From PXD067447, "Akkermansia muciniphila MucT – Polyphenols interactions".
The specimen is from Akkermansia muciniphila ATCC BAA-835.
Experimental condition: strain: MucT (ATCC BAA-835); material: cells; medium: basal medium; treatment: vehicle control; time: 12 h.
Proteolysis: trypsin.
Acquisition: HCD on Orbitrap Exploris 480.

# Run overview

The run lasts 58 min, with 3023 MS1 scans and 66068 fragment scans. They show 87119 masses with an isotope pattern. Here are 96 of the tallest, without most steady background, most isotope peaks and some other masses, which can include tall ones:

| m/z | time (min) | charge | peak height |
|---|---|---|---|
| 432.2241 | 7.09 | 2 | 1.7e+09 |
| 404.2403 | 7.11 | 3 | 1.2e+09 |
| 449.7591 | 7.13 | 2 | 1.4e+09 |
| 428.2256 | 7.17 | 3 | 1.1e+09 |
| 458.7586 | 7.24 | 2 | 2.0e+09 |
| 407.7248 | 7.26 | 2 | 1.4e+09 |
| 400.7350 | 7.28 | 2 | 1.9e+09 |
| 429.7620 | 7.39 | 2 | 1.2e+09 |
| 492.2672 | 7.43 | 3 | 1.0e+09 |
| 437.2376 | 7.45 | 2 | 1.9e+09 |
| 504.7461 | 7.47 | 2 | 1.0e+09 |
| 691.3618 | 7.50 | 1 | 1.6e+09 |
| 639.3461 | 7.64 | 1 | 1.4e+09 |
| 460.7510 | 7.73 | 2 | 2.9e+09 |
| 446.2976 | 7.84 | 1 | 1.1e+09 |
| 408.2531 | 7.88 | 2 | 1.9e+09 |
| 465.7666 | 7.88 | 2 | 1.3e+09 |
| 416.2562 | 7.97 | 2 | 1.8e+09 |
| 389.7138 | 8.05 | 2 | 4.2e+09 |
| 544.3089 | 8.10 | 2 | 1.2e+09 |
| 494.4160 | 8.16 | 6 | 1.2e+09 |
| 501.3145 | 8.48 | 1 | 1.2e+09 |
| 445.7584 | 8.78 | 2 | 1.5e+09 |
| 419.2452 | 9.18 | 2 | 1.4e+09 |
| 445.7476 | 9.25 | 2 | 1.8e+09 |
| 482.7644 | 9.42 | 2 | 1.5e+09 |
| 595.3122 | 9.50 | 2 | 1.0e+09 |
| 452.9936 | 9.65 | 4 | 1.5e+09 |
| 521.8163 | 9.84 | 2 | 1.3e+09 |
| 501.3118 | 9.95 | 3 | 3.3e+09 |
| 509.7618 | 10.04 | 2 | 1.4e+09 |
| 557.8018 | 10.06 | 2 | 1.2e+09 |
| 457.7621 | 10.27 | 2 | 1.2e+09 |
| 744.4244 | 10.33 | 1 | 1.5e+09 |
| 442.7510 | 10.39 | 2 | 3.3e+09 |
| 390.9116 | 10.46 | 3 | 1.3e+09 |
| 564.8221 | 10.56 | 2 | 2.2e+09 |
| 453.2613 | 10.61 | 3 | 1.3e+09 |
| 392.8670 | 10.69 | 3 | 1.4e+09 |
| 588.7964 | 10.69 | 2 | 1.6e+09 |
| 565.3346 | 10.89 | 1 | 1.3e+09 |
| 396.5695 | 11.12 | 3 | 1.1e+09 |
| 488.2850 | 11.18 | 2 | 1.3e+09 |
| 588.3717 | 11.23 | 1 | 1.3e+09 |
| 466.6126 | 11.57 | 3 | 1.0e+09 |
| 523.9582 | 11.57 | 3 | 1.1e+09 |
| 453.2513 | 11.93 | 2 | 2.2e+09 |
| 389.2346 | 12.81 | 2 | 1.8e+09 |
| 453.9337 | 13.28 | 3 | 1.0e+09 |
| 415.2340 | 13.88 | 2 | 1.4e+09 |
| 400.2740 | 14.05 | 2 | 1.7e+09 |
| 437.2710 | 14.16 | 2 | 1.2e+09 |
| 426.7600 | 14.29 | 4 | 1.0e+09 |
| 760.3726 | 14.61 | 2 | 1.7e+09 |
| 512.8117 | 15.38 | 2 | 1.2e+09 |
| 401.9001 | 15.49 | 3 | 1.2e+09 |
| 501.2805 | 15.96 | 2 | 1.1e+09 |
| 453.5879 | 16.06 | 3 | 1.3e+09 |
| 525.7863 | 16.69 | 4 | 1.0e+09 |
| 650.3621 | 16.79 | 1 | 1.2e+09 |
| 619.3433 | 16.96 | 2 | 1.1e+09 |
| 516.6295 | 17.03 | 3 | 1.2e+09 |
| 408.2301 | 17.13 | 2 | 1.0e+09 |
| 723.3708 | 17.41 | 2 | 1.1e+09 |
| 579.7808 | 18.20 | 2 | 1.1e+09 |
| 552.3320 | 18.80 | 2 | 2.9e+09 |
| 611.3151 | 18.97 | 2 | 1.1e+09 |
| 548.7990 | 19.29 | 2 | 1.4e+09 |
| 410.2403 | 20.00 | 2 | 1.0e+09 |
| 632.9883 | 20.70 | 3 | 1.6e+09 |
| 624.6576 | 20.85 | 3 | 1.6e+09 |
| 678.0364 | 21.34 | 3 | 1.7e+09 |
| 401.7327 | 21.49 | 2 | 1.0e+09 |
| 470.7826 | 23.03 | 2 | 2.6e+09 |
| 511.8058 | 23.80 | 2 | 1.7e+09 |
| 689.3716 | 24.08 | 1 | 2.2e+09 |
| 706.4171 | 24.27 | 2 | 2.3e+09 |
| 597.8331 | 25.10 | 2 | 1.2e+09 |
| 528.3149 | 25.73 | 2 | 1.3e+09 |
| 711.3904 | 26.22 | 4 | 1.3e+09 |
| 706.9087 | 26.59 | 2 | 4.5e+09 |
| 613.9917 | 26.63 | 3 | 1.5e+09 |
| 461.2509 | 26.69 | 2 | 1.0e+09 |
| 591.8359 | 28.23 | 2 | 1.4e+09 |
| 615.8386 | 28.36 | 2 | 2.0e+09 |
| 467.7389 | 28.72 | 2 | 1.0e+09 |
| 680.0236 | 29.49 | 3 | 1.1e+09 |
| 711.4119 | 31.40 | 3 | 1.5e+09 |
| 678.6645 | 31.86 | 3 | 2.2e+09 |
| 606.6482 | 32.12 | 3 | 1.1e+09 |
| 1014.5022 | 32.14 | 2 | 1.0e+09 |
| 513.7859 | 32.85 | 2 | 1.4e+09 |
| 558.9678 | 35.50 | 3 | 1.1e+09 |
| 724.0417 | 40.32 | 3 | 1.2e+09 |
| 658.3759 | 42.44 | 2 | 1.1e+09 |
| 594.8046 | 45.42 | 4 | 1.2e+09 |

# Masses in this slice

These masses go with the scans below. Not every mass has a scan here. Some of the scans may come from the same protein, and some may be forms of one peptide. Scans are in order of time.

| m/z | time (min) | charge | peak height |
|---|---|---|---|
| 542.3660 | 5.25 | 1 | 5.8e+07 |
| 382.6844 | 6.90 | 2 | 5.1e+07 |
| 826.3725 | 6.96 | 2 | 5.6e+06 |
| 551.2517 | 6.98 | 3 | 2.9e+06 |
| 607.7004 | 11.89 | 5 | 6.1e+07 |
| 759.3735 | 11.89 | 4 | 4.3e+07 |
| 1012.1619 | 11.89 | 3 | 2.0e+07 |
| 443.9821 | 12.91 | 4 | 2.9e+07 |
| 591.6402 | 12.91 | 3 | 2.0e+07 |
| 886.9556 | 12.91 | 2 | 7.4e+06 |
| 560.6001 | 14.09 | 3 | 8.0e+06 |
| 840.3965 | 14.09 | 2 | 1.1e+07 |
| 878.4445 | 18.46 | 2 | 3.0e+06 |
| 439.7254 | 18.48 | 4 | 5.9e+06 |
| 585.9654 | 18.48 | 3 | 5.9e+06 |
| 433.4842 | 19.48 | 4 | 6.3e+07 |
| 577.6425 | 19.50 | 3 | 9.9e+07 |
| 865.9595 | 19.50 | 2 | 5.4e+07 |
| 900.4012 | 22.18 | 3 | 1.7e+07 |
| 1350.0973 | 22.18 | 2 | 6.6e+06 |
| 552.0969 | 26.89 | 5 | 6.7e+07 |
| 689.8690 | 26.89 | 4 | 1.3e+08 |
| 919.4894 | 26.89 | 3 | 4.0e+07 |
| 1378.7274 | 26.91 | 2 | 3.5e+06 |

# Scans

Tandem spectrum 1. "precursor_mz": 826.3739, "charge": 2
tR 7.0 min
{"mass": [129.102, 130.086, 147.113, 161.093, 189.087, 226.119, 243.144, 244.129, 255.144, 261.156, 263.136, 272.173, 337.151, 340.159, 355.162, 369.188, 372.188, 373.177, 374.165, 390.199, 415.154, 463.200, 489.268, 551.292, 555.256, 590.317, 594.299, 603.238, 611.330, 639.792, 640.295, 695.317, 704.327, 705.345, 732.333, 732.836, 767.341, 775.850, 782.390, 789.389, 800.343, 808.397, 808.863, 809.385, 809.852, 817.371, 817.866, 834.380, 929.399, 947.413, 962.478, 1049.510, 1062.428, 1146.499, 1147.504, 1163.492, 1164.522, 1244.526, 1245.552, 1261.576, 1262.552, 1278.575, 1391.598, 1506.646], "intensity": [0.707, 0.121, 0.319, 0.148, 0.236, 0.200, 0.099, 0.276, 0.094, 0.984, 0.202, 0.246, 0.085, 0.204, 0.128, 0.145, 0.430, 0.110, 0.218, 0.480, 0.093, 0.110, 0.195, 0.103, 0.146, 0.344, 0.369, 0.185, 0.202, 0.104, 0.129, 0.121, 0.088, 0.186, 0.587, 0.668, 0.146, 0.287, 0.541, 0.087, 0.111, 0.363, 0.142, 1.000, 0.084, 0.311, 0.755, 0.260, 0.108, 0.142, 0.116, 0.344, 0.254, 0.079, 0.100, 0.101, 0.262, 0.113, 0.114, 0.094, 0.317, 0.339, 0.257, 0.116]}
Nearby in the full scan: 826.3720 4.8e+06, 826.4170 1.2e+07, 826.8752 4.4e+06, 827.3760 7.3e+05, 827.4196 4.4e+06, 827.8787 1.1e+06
Proposed peptide: TSGQNDSKEDTVENK
P(correct): 99%
Fragment assignments:
- y(1), 147.11
- y(2), 261.16
- y(3), 390.20
- y(4), 489.27
- y(5), 590.32
- y(6), 705.35
- y(7), 834.38
- y(8), 962.48
- y(9), 1049.51
- y(10), 1164.52
- y(11), 1278.58
- y(11)²⁺, 639.79
- y(13)²⁺, 732.33
- y(14)²⁺, 775.85
- b(2), 189.09
- b(4), 374.17
- b(6), 603.24
- b(9), 947.41
- b(10), 1062.43
- b(11), 1163.49
- b(12), 1262.55
- b(13), 1391.60
- y(1)-H2O, 129.10
- y(1)-NH3, 130.09
- y(2)-H2O, 243.14
- y(2)-NH3, 244.13
- y(3)-H2O, 372.19
- y(3)-NH3, 373.18
- y(10)-NH3, 1147.50
- y(11)-NH3, 1261.58
- y(12)-NH3²⁺, 695.32
- y(14)-NH3²⁺, 767.34
- b(8)-H2O, 800.34
- b(9)-H2O, 929.40
- b(12)-H2O, 1244.53
- a(2), 161.09
- prec-H2O²⁺, 817.37
- prec-NH3²⁺, 817.87
- int GQND, 415.15
- y(11)²⁺+i, 640.30
- y(13)²⁺+i, 732.84

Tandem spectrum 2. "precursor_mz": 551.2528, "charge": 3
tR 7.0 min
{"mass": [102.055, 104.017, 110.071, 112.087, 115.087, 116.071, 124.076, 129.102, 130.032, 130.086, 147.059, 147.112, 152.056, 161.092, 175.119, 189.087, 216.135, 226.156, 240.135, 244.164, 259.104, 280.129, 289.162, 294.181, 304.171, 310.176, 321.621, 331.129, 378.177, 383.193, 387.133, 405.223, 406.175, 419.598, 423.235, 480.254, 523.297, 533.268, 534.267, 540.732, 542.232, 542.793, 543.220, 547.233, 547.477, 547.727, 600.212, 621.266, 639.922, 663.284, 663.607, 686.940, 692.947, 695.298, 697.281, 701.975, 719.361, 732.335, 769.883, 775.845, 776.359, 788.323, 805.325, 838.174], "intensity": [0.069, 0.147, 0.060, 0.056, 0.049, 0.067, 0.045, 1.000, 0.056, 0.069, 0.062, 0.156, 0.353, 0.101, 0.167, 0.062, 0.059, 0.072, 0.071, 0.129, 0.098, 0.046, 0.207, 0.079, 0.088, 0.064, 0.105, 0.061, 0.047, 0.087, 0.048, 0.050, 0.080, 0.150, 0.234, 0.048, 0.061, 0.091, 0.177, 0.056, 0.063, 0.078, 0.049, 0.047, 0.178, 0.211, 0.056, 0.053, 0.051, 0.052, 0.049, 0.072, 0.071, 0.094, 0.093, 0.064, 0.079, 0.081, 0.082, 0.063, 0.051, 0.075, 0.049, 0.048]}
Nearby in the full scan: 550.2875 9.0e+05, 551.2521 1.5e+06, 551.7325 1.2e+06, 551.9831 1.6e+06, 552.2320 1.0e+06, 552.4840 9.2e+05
Same neutral mass as scan 1, in a different charge state and at about the same time. Recurring here: scan 1's b(2), y(1), y(13)²⁺ and y(14)²⁺.
Proposed peptide: TSGQNDSKEDTVENK
P(correct): 60%
Fragment assignments:
- y(1), 147.11
- y(13)²⁺, 732.34
- y(14)²⁺, 775.85
- b(2), 189.09
- y(1)-H2O, 129.10
- y(1)-NH3, 130.09
- y(12)-NH3²⁺, 695.30
- a(2), 161.09
- Imm-E, 102.06

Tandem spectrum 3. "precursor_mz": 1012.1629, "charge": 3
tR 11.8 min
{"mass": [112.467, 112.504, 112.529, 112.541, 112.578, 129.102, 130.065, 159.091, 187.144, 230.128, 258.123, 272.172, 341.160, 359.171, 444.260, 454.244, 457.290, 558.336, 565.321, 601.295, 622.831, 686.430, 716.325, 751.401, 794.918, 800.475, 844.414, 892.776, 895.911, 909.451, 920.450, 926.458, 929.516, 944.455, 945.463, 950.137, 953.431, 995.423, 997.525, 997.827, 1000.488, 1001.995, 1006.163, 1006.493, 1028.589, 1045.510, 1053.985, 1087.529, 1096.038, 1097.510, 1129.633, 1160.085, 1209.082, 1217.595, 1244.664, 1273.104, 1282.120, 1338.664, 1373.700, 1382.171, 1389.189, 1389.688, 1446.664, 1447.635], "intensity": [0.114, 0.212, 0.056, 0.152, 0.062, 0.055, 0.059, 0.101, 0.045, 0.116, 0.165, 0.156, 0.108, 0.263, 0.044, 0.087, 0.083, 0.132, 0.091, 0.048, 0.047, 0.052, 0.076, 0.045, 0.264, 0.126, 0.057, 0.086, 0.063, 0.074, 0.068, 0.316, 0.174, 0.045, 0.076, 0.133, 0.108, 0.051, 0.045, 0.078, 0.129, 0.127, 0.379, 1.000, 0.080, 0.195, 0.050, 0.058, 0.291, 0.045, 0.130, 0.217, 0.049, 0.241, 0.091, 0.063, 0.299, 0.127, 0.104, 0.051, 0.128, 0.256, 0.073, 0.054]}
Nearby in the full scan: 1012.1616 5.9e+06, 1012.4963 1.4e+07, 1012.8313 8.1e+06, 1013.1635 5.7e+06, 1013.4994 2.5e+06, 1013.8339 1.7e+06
Proposed peptide: WATIEDKTSGQNDSKEDTVENKTGKPR
P(correct): 95%
Fragment assignments:
- y(2), 272.17
- y(4), 457.29
- y(5), 558.34
- y(6), 686.43
- y(7), 800.48
- y(8), 929.52
- y(9), 1028.59
- y(10), 1129.63
- y(10)²⁺, 565.32
- y(11), 1244.66
- y(11)²⁺, 622.83
- y(12), 1373.70
- y(13)²⁺, 751.40
- y(14)²⁺, 794.92
- y(16)²⁺, 909.45
- y(18)²⁺, 1002.00
- y(19)²⁺, 1045.51
- y(20)²⁺, 1096.04
- y(21)²⁺, 1160.09
- y(23)²⁺, 1282.12
- y(24)²⁺, 1338.66
- y(24)³⁺, 892.78
- y(25)²⁺, 1389.19
- y(25)³⁺, 926.46
- y(26)³⁺, 950.14
- b(2), 258.12
- b(3), 359.17
- b(5), 601.30
- b(6), 716.33
- b(7), 844.41
- b(8), 945.46
- b(11), 1217.60
- b(13), 1446.66
- b(16)²⁺, 895.91
- b(17)²⁺, 953.43
- b(25)²⁺, 1382.17
- y(20)-NH3²⁺, 1087.53
- y(22)-NH3²⁺, 1209.08
- y(23)-H2O²⁺, 1273.10
- b(3)-H2O, 341.16
- b(4)-H2O, 454.24
- b(18)-NH3²⁺, 995.42
- a(2), 230.13
- prec-H2O³⁺, 1006.16
- prec-NH3³⁺, 1006.49
- Imm-W, 159.09
- y(25)²⁺+i, 1389.69

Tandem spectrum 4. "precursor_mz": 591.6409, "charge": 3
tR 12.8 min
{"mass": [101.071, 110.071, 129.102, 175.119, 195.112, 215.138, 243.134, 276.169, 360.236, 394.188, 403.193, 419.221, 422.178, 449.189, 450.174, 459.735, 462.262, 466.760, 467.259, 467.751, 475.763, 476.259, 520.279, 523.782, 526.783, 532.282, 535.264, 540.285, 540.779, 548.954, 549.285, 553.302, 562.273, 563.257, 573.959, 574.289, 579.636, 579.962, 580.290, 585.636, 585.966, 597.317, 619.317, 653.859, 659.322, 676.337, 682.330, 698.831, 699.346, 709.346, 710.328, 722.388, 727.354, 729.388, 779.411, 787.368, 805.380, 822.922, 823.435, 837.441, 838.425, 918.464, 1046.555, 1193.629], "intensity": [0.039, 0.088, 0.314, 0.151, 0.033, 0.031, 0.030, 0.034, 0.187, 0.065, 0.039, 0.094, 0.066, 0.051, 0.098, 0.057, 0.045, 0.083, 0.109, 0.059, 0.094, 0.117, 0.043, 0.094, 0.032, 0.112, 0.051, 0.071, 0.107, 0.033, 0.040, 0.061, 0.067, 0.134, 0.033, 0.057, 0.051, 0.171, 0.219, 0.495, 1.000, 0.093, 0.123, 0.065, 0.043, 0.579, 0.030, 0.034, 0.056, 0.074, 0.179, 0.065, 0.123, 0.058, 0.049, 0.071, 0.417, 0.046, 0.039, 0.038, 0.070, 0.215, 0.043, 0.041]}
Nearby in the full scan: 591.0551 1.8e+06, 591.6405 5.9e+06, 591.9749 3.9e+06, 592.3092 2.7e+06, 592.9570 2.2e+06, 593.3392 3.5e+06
Proposed peptide: QSNHLFKLEGSGDGKR
P(correct): 99%
Fragment assignments:
- y(1), 175.12
- y(3), 360.24
- y(5), 532.28
- y(6), 619.32
- y(7), 676.34
- y(8), 805.38
- y(8)²⁺, 403.19
- y(9), 918.46
- y(9)²⁺, 459.74
- y(10), 1046.56
- y(10)²⁺, 523.78
- y(11), 1193.63
- y(11)²⁺, 597.32
- y(12)²⁺, 653.86
- y(13)²⁺, 722.39
- y(14)²⁺, 779.41
- y(15)²⁺, 822.92
- y(15)³⁺, 548.95
- b(6), 727.35
- b(9)²⁺, 549.29
- y(8)-H2O, 787.37
- y(8)-H2O²⁺, 394.19
- b(4)-H2O, 449.19
- b(4)-NH3, 450.17
- b(5)-H2O, 562.27
- b(5)-NH3, 563.26
- b(6)-H2O, 709.35
- b(6)-NH3, 710.33
- b(7)-H2O, 837.44
- b(7)-NH3, 838.43
- b(7)-H2O²⁺, 419.22
- b(8)-H2O²⁺, 475.76
- b(8)-NH3²⁺, 476.26
- b(9)-H2O²⁺, 540.29
- b(9)-NH3²⁺, 540.78
- b(13)-NH3²⁺, 698.83
- a(1), 101.07
- prec-H2O³⁺, 585.64
- prec-NH3³⁺, 585.97
- int LE-CO, 215.14
- int LE, 243.13
- int FK, 276.17
- Imm-H, 110.07

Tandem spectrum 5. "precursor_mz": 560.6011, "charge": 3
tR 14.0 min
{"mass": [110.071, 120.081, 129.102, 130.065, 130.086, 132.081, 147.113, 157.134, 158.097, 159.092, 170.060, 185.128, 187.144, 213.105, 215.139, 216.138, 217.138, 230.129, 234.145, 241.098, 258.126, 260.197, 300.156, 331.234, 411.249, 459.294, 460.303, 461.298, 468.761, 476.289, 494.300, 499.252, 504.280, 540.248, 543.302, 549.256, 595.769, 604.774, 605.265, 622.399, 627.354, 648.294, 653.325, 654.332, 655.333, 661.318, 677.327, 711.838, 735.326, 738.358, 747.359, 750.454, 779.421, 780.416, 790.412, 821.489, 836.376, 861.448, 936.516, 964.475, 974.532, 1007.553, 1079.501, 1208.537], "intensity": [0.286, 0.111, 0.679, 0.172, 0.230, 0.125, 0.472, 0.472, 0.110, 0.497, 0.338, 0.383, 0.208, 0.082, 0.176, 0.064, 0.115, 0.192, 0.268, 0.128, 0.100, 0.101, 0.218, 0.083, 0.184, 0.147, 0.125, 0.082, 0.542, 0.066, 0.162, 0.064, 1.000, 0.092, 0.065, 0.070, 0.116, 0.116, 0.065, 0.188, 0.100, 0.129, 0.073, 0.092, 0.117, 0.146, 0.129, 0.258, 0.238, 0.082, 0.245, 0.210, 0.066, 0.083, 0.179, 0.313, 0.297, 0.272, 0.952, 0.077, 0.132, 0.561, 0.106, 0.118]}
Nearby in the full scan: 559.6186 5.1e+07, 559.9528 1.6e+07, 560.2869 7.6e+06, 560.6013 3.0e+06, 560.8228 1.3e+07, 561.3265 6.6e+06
Relative to scan 3, the neutral mass is about 1354.69 Da lighter. Shared peaks include scan 3's b(2). Moved by the same mass, divided by the ion's charge: scan 3's y(23)²⁺ to 604.77 (y(11)²⁺ here), y(24)²⁺ to 661.32 (y(12)²⁺ here), y(25)²⁺ to 711.84 (y(13)²⁺ here).
Proposed peptide: WATIEDKTSGQNDSK
P(correct): 99%
Fragment assignments:
- y(1), 147.11
- y(2), 234.15
- y(6), 648.29
- y(7), 735.33
- y(8), 836.38
- y(9), 964.48
- y(10), 1079.50
- y(10)²⁺, 540.25
- y(11), 1208.54
- y(11)²⁺, 604.77
- y(12)²⁺, 661.32
- y(13)²⁺, 711.84
- y(14)²⁺, 747.36
- b(2), 258.13
- y(1)-H2O, 129.10
- y(1)-NH3, 130.09
- y(2)-H2O, 216.14
- y(11)-H2O²⁺, 595.77
- y(14)-H2O²⁺, 738.36
- a(2), 230.13
- Imm-W, 159.09
Another precursor seems to contribute: IADAQKYALK, charge 2, m/z 560.82; its peaks: b(2) 185.13, y(2) 260.20, b(3) 300.16, y(3) 331.23, y(4) 494.30, b(5) 499.25, y(6) 750.45, b(7) 790.41, y(7) 821.49, b(8) 861.45, y(8) 936.52, b(9) 974.53, y(9) 1007.55

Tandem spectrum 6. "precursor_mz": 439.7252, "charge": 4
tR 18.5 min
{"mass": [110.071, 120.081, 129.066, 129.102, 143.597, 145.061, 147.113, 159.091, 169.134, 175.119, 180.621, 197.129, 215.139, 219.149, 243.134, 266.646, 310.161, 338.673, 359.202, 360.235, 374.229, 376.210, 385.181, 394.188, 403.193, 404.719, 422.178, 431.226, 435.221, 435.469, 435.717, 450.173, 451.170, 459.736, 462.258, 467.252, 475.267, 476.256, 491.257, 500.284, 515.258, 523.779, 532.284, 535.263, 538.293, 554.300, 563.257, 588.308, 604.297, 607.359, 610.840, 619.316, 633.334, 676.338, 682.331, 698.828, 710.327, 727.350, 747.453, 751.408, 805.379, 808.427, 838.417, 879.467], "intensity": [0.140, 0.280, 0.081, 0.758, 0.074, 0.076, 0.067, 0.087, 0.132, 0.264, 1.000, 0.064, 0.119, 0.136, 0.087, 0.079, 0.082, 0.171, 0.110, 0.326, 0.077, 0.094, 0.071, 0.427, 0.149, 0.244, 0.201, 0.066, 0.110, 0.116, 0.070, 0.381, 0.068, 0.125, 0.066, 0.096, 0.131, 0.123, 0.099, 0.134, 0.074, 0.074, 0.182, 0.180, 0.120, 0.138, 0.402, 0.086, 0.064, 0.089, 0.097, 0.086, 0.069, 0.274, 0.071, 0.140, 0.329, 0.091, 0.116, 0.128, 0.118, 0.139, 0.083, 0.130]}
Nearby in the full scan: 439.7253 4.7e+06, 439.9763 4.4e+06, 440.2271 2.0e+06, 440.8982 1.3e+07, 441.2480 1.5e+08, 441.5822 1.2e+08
Compared with scan 4, the neutral mass is about 17.03 Da lighter. Shared peaks include scan 4's y(3), y(5), y(6), y(7), y(8), y(8)²⁺, y(9)²⁺ and y(10)²⁺. Moved by the same mass: scan 4's b(6) to 710.33.
Proposed peptide: (-17.03)-QSNHLFKLEGSGDGKR
P(correct): 99%
Fragment assignments:
- y(1), 175.12
- y(3), 360.24
- y(3)²⁺, 180.62
- y(4), 475.27
- y(4)³⁺, 159.09
- y(5), 532.28
- y(5)²⁺, 266.65
- y(6), 619.32
- y(6)²⁺, 310.16
- y(7), 676.34
- y(7)²⁺, 338.67
- y(8), 805.38
- y(8)²⁺, 403.19
- y(9)²⁺, 459.74
- y(10)²⁺, 523.78
- b(4), 450.17
- b(5), 563.26
- b(6), 710.33
- b(7), 838.42
- b(8)²⁺, 476.26
- b(13)²⁺, 698.83
- y(2)-NH3²⁺, 143.60
- y(5)-NH3, 515.26
- y(8)-H2O²⁺, 394.19
- y(11)-H2O²⁺, 588.31
- b(8)-H2O²⁺, 467.25
- b(11)-NH3²⁺, 604.30
- a(4), 422.18
- a(5), 535.26
- a(6), 682.33
- prec-H2O⁴⁺, 435.22
- prec-NH3⁴⁺, 435.47
- int GS, 145.06
- int LE-CO, 215.14
- int LE, 243.13
- Imm-H, 110.07
- Imm-F, 120.08
- prec-NH3⁴⁺+i, 435.72

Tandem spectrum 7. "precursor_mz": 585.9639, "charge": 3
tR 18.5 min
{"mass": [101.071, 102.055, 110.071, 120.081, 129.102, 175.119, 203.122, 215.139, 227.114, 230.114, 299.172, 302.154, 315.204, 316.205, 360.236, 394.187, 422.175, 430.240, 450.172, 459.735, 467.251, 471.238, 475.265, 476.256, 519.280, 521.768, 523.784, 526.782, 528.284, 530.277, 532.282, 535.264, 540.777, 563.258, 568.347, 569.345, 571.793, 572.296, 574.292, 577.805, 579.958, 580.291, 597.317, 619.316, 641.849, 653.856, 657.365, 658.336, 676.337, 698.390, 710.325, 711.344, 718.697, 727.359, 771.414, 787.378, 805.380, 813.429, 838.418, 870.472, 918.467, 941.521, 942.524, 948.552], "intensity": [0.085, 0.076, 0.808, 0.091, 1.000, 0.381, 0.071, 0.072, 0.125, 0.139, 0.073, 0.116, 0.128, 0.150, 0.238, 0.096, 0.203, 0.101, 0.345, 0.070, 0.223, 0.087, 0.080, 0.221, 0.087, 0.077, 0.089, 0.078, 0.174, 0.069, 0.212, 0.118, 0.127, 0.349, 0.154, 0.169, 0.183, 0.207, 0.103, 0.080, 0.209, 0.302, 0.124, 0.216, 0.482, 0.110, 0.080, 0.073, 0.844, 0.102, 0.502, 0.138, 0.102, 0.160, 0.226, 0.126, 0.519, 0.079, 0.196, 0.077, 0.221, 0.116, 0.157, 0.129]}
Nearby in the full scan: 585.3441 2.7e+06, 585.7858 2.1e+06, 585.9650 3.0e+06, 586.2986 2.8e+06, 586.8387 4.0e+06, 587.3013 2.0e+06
Same neutral mass as scan 6, in a different charge state and at about the same time. Shared peaks include scan 6's y(3), y(4), y(5), y(6), y(7), y(8), y(9)²⁺ and y(10)²⁺.
Proposed peptide: (-17.03)-QSNHLFKLEGSGDGKR
P(correct): 99%
Fragment assignments:
- y(1), 175.12
- y(3), 360.24
- y(4), 475.27
- y(5), 532.28
- y(6), 619.32
- y(7), 676.34
- y(8), 805.38
- y(9), 918.47
- y(9)²⁺, 459.74
- y(10)²⁺, 523.78
- y(11)²⁺, 597.32
- y(12)²⁺, 653.86
- b(4), 450.17
- b(5), 563.26
- b(6), 710.33
- b(7), 838.42
- b(8)²⁺, 476.26
- b(9)²⁺, 540.78
- y(8)-H2O, 787.38
- y(8)-H2O²⁺, 394.19
- b(8)-H2O²⁺, 467.25
- a(4), 422.18
- a(5), 535.26
- prec-H2O³⁺, 579.96
- prec-NH3³⁺, 580.29
- Imm-Q, 101.07
- Imm-E, 102.06
- Imm-H, 110.07
- Imm-F, 120.08

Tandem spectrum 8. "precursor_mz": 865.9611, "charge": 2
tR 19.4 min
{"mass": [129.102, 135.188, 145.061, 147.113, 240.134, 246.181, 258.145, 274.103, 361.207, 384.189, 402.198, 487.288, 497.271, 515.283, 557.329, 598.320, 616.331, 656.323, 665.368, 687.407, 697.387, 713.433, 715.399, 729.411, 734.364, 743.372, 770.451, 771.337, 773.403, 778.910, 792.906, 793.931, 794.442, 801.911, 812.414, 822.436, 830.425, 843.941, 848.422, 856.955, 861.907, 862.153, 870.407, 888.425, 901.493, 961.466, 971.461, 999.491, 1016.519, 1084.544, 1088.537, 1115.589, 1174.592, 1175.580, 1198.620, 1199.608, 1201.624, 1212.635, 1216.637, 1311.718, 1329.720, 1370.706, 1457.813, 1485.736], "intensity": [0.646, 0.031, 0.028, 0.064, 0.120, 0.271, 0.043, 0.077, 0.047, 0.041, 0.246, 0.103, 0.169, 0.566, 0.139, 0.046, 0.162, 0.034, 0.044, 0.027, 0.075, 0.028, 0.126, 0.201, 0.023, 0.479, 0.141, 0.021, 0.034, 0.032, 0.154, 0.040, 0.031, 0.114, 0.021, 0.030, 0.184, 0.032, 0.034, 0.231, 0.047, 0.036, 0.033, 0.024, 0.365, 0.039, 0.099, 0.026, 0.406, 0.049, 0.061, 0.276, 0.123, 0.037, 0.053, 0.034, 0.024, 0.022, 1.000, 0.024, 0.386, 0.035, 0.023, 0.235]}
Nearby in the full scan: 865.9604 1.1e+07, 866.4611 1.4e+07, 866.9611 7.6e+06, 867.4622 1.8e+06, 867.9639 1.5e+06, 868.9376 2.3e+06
Proposed peptide: SGEKITVDMGRPVDVK
P(correct): 99%
Fragment assignments:
- y(1), 147.11
- y(2), 246.18
- y(3), 361.21
- y(5), 557.33
- y(6), 713.43
- y(7), 770.45
- y(8), 901.49
- y(9), 1016.52
- y(10), 1115.59
- y(11), 1216.64
- y(12), 1329.72
- y(12)²⁺, 665.37
- y(13), 1457.81
- y(13)²⁺, 729.41
- y(14)²⁺, 793.93
- y(15)²⁺, 822.44
- b(2), 145.06
- b(3), 274.10
- b(4), 402.20
- b(5), 515.28
- b(6), 616.33
- b(7), 715.40
- b(8), 830.43
- b(9), 961.47
- b(11), 1174.59
- b(13), 1370.71
- b(14), 1485.74
- b(14)²⁺, 743.37
- b(15)²⁺, 792.91
- y(1)-H2O, 129.10
- y(9)-NH3, 999.49
- y(11)-H2O, 1198.62
- y(11)-NH3, 1199.61
- y(12)-H2O, 1311.72
- b(4)-H2O, 384.19
- b(5)-H2O, 497.27
- b(6)-H2O, 598.32
- b(7)-H2O, 697.39
- b(8)-H2O, 812.41
- b(14)-H2O²⁺, 734.36
- a(5), 487.29
- a(7), 687.41
- prec-H2O²⁺, 856.96
- int EK-H2O, 240.13
- int EK, 258.15

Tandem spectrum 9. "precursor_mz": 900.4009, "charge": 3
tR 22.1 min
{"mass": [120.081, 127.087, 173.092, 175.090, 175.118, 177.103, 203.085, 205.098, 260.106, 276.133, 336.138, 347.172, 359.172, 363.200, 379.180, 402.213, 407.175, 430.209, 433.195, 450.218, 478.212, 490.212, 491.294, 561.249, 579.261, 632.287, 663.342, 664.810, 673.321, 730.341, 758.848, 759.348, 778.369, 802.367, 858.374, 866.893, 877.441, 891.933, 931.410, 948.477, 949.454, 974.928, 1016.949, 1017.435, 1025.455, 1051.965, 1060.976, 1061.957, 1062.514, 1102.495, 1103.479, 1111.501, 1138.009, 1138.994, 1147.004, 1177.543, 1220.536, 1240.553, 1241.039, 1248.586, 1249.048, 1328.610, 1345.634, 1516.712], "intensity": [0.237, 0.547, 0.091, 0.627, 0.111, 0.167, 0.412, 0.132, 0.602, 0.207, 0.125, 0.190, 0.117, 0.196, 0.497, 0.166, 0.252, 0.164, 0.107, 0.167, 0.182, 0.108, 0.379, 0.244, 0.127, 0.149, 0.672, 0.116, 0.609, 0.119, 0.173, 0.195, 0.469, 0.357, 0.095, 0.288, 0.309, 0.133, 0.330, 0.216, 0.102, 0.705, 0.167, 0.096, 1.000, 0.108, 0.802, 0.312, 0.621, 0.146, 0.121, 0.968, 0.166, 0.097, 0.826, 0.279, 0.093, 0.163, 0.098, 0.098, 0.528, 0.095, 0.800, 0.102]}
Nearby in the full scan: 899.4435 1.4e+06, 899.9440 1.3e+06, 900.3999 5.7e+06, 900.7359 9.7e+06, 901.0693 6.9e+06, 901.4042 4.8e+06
Proposed peptide: AMGFATATSEESGNPADNAVDGDKSTR
P(correct): 99%
Fragment assignments:
- y(1), 175.12
- y(3), 363.20
- y(4), 491.29
- y(6), 663.34
- y(7), 778.37
- y(8), 877.44
- y(9), 948.48
- y(10), 1062.51
- y(11), 1177.54
- y(12), 1248.59
- y(13), 1345.63
- y(13)²⁺, 673.32
- y(14)²⁺, 730.34
- y(15), 1516.71
- y(15)²⁺, 758.85
- y(16)²⁺, 802.37
- y(17)²⁺, 866.89
- y(18)²⁺, 931.41
- y(19)²⁺, 974.93
- y(20)²⁺, 1025.46
- y(21)²⁺, 1060.98
- y(22)²⁺, 1111.50
- y(23)²⁺, 1147.00
- y(24)²⁺, 1220.54
- y(25)²⁺, 1249.05
- b(2), 203.09
- b(3), 260.11
- b(4), 407.18
- b(5), 478.21
- b(6), 579.26
- y(8)-H2O²⁺, 430.21
- y(13)-NH3, 1328.61
- y(13)-NH3²⁺, 664.81
- y(17)-NH3²⁺, 858.37
- y(20)-NH3²⁺, 1016.95
- y(21)-H2O²⁺, 1051.97
- y(22)-H2O²⁺, 1102.50
- y(23)-H2O²⁺, 1138.01
- y(25)-NH3²⁺, 1240.55
- b(6)-H2O, 561.25
- b(7)-H2O, 632.29
- a(2), 175.09
- a(4), 379.18
- a(5), 450.22
- int AT, 173.09
- int GF-CO, 177.10
- int GF, 205.10
- int GFA, 276.13
- int MGF, 336.14
- Imm-F, 120.08
- y(15)²⁺+i, 759.35

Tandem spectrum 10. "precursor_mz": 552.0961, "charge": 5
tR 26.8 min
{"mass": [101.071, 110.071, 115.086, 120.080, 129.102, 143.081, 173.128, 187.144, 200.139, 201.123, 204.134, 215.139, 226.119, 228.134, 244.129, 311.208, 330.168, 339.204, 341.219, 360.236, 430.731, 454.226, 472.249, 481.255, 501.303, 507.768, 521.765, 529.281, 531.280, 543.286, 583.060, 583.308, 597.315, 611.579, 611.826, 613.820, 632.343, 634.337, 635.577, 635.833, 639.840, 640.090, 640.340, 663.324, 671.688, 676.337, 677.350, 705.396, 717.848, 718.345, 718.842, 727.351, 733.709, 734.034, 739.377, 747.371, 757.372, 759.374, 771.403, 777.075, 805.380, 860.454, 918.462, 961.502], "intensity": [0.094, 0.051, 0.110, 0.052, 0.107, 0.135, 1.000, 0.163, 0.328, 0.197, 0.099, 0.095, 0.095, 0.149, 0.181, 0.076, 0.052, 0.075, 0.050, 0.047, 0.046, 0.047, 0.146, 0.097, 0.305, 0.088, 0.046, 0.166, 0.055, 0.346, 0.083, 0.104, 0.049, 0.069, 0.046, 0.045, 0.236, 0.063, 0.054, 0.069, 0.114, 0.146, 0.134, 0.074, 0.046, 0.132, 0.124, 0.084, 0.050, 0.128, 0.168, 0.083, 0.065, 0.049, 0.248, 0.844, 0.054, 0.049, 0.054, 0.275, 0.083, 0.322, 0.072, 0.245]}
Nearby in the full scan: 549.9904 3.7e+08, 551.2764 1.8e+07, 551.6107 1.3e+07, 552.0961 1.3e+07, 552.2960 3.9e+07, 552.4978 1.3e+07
Compared with scan 4, this peptide measures about 983.54 Da heavier. The peaks in common include scan 4's y(3), y(7), y(8), y(9) and y(11)²⁺.
Proposed peptide: TVNILWEKQSNHLFKLEGSGDGKR
P(correct): 90%
Fragment assignments:
- y(3), 360.24
- y(7), 676.34
- y(7)³⁺, 226.12
- y(8), 805.38
- y(9), 918.46
- y(11)²⁺, 597.32
- y(17)³⁺, 634.34
- y(18)³⁺, 677.35
- y(19)³⁺, 739.38
- y(20)³⁺, 777.08
- b(2), 201.12
- a(2), 173.13
- int NIL, 341.22
- Imm-Q, 101.07
- Imm-H, 110.07
- Imm-F, 120.08
Another precursor seems to contribute: AATLDMPSLGK, charge 2, m/z 552.29; its peaks: b(2) 143.08, y(2) 204.13, b(3) 244.13, y(5) 501.30, y(6) 632.34, y(7) 747.37, y(8) 860.45, y(9) 961.50

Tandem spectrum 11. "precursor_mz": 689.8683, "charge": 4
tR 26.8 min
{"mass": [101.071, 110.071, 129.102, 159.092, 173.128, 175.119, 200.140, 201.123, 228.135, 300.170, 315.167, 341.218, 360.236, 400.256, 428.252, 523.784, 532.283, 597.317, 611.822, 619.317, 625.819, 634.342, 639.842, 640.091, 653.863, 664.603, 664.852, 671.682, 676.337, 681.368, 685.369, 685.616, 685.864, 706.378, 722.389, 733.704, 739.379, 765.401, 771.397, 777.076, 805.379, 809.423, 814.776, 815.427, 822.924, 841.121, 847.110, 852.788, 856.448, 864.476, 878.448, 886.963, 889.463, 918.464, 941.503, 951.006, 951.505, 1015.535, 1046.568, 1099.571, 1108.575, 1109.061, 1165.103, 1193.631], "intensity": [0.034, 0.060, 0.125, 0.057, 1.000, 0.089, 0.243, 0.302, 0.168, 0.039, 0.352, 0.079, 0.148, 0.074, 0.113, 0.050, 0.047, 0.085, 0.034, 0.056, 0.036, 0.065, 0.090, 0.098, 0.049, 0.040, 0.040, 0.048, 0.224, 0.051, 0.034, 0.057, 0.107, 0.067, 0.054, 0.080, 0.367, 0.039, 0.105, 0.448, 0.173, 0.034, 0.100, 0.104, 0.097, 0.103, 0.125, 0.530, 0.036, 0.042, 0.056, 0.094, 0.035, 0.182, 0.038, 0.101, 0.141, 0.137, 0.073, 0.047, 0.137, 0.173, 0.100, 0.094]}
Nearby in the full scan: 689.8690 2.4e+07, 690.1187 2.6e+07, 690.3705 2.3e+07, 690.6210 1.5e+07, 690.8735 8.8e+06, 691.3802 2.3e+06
Same neutral mass as scan 10, at another charge and at about the same time. The peaks in common include that scan's y(3), y(7), y(8), y(9), y(11)²⁺, y(17)³⁺, y(19)³⁺ and y(20)³⁺.
Proposed peptide: TVNILWEKQSNHLFKLEGSGDGKR
P(correct): 99%
Fragment assignments:
- y(1), 175.12
- y(3), 360.24
- y(4)³⁺, 159.09
- y(5), 532.28
- y(6), 619.32
- y(7), 676.34
- y(8), 805.38
- y(9), 918.46
- y(10), 1046.57
- y(10)²⁺, 523.78
- y(11), 1193.63
- y(11)²⁺, 597.32
- y(12)²⁺, 653.86
- y(13)²⁺, 722.39
- y(15)²⁺, 822.92
- y(16)²⁺, 886.96
- y(17)²⁺, 951.01
- y(17)³⁺, 634.34
- y(18)²⁺, 1015.54
- y(19)²⁺, 1108.58
- y(19)³⁺, 739.38
- y(20)²⁺, 1165.10
- y(20)³⁺, 777.08
- y(21)³⁺, 814.78
- y(22)³⁺, 852.79
- y(22)⁴⁺, 639.84
- y(23)⁴⁺, 664.60
- b(2), 201.12
- b(3), 315.17
- b(4), 428.25
- b(7), 856.45
- y(16)-NH3²⁺, 878.45
- y(19)-H2O²⁺, 1099.57
- a(2), 173.13
- a(4), 400.26
- prec-H2O⁴⁺, 685.37
- prec-NH3⁴⁺, 685.62
- int NI-CO, 200.14
- int NI, 228.14
- int LW, 300.17
- int NIL, 341.22
- Imm-Q, 101.07
- Imm-H, 110.07
- y(22)⁴⁺+i, 640.09
- y(23)⁴⁺+i, 664.85
- prec-NH3⁴⁺+i, 685.86
- y(17)²⁺+i, 951.51

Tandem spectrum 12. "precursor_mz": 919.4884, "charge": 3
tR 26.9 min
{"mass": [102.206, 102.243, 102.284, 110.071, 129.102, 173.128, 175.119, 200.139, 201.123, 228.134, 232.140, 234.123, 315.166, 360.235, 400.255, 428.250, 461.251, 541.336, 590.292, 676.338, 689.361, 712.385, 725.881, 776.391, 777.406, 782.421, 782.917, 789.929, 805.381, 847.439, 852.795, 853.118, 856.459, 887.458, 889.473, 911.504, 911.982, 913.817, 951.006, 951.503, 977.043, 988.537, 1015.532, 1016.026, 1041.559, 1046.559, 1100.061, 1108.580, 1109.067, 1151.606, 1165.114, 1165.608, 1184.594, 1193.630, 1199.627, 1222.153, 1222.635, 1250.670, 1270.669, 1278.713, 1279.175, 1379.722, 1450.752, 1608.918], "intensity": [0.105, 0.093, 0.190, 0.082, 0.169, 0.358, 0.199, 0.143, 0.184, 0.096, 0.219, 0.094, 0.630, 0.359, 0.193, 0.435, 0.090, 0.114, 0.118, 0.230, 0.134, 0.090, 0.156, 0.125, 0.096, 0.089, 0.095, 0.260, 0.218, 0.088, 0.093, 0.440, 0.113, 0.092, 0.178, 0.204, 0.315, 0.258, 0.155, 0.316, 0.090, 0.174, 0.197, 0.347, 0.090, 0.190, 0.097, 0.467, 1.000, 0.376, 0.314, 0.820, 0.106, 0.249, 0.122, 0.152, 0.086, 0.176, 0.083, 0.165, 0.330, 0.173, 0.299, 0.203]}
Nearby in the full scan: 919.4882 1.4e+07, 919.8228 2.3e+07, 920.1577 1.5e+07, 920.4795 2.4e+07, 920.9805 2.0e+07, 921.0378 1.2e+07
The same neutral mass as scan 11, in a different charge state and at about the same time. Recurring here: that scan's y(7), y(8), y(10), y(11), y(17)²⁺, y(18)²⁺, y(19)²⁺ and y(20)²⁺.
Proposed peptide: TVNILWEKQSNHLFKLEGSGDGKR
P(correct): 99%
Fragment assignments:
- y(1), 175.12
- y(3), 360.24
- y(7), 676.34
- y(8), 805.38
- y(10), 1046.56
- y(11), 1193.63
- y(17)²⁺, 951.01
- y(18)²⁺, 1015.53
- y(19)²⁺, 1108.58
- y(20)²⁺, 1165.11
- b(2), 201.12
- b(3), 315.17
- b(4), 428.25
- b(5), 541.34
- b(7), 856.46
- b(10), 1199.63
- b(12), 1450.75
- b(12)²⁺, 725.88
- b(13)²⁺, 782.42
- y(19)-NH3²⁺, 1100.06
- b(14)-NH3²⁺, 847.44
- a(2), 173.13
- a(4), 400.26
- prec-NH3³⁺, 913.82
- int NI-CO, 200.14
- int NI, 228.13
- Imm-H, 110.07
- b(13)²⁺+i, 782.92
- y(17)²⁺+i, 951.50
- y(18)²⁺+i, 1016.03
- y(20)²⁺+i, 1165.61
Another precursor seems to contribute: NFKAEVYVLTKEEGGR, charge 2, m/z 920.48; its peaks: y(2) 232.14, b(4) 461.25, b(5) 590.29, b(6) 689.36, y(7) 776.39, y(8) 889.47, y(10) 1151.61, y(11) 1250.67, y(12) 1379.72

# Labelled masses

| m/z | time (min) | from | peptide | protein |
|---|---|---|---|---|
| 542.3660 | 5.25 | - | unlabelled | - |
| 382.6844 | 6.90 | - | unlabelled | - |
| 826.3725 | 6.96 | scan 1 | TSGQNDSKEDTVENK | Glycoside hydrolase family 2 sugar binding (B2UMS6) |
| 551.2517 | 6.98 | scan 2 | TSGQNDSKEDTVENK (uncertain) | Glycoside hydrolase family 2 sugar binding (B2UMS6), if the peptide is right |
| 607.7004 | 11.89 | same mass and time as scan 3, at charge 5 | WATIEDKTSGQNDSKEDTVENKTGKPR | Glycoside hydrolase family 2 sugar binding (B2UMS6) |
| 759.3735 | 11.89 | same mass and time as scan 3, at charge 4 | WATIEDKTSGQNDSKEDTVENKTGKPR | Glycoside hydrolase family 2 sugar binding (B2UMS6) |
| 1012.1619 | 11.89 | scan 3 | WATIEDKTSGQNDSKEDTVENKTGKPR | Glycoside hydrolase family 2 sugar binding (B2UMS6) |
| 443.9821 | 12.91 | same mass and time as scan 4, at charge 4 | QSNHLFKLEGSGDGKR | Glycoside hydrolase family 2 sugar binding (B2UMS6) |
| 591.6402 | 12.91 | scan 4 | QSNHLFKLEGSGDGKR | Glycoside hydrolase family 2 sugar binding (B2UMS6) |
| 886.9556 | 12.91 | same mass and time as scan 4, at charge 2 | QSNHLFKLEGSGDGKR | Glycoside hydrolase family 2 sugar binding (B2UMS6) |
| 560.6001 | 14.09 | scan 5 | WATIEDKTSGQNDSK | Glycoside hydrolase family 2 sugar binding (B2UMS6) |
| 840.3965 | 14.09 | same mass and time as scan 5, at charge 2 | WATIEDKTSGQNDSK | Glycoside hydrolase family 2 sugar binding (B2UMS6) |
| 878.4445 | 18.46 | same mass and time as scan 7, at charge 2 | (-17.03)-QSNHLFKLEGSGDGKR | Glycoside hydrolase family 2 sugar binding (B2UMS6) |
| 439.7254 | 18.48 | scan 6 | (-17.03)-QSNHLFKLEGSGDGKR | Glycoside hydrolase family 2 sugar binding (B2UMS6) |
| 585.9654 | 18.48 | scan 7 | (-17.03)-QSNHLFKLEGSGDGKR | Glycoside hydrolase family 2 sugar binding (B2UMS6) |
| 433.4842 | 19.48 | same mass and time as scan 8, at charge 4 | SGEKITVDMGRPVDVK | Glycoside hydrolase family 2 sugar binding (B2UMS6) |
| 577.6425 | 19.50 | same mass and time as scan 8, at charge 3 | SGEKITVDMGRPVDVK | Glycoside hydrolase family 2 sugar binding (B2UMS6) |
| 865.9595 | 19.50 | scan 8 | SGEKITVDMGRPVDVK | Glycoside hydrolase family 2 sugar binding (B2UMS6) |
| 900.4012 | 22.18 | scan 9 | AMGFATATSEESGNPADNAVDGDKSTR | Glycoside hydrolase family 2 sugar binding (B2UMS6) |
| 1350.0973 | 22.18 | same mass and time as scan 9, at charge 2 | AMGFATATSEESGNPADNAVDGDKSTR | Glycoside hydrolase family 2 sugar binding (B2UMS6) |
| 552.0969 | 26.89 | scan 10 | TVNILWEKQSNHLFKLEGSGDGKR | Glycoside hydrolase family 2 sugar binding (B2UMS6) |
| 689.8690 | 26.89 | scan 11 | TVNILWEKQSNHLFKLEGSGDGKR | Glycoside hydrolase family 2 sugar binding (B2UMS6) |
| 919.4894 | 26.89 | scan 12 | TVNILWEKQSNHLFKLEGSGDGKR | Glycoside hydrolase family 2 sugar binding (B2UMS6) |
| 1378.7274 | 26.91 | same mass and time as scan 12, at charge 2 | TVNILWEKQSNHLFKLEGSGDGKR | Glycoside hydrolase family 2 sugar binding (B2UMS6) |

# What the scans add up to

- Scans 1, 3, 4, 5, 6, 7, 8, 9, 10, 11 and 12: 7 peptides of Glycoside hydrolase family 2 sugar binding (Amuc_0290, B2UMS6). These scans cover residues 57-83 and 91-157 of its 986 residues. Scan 2 may belong here too.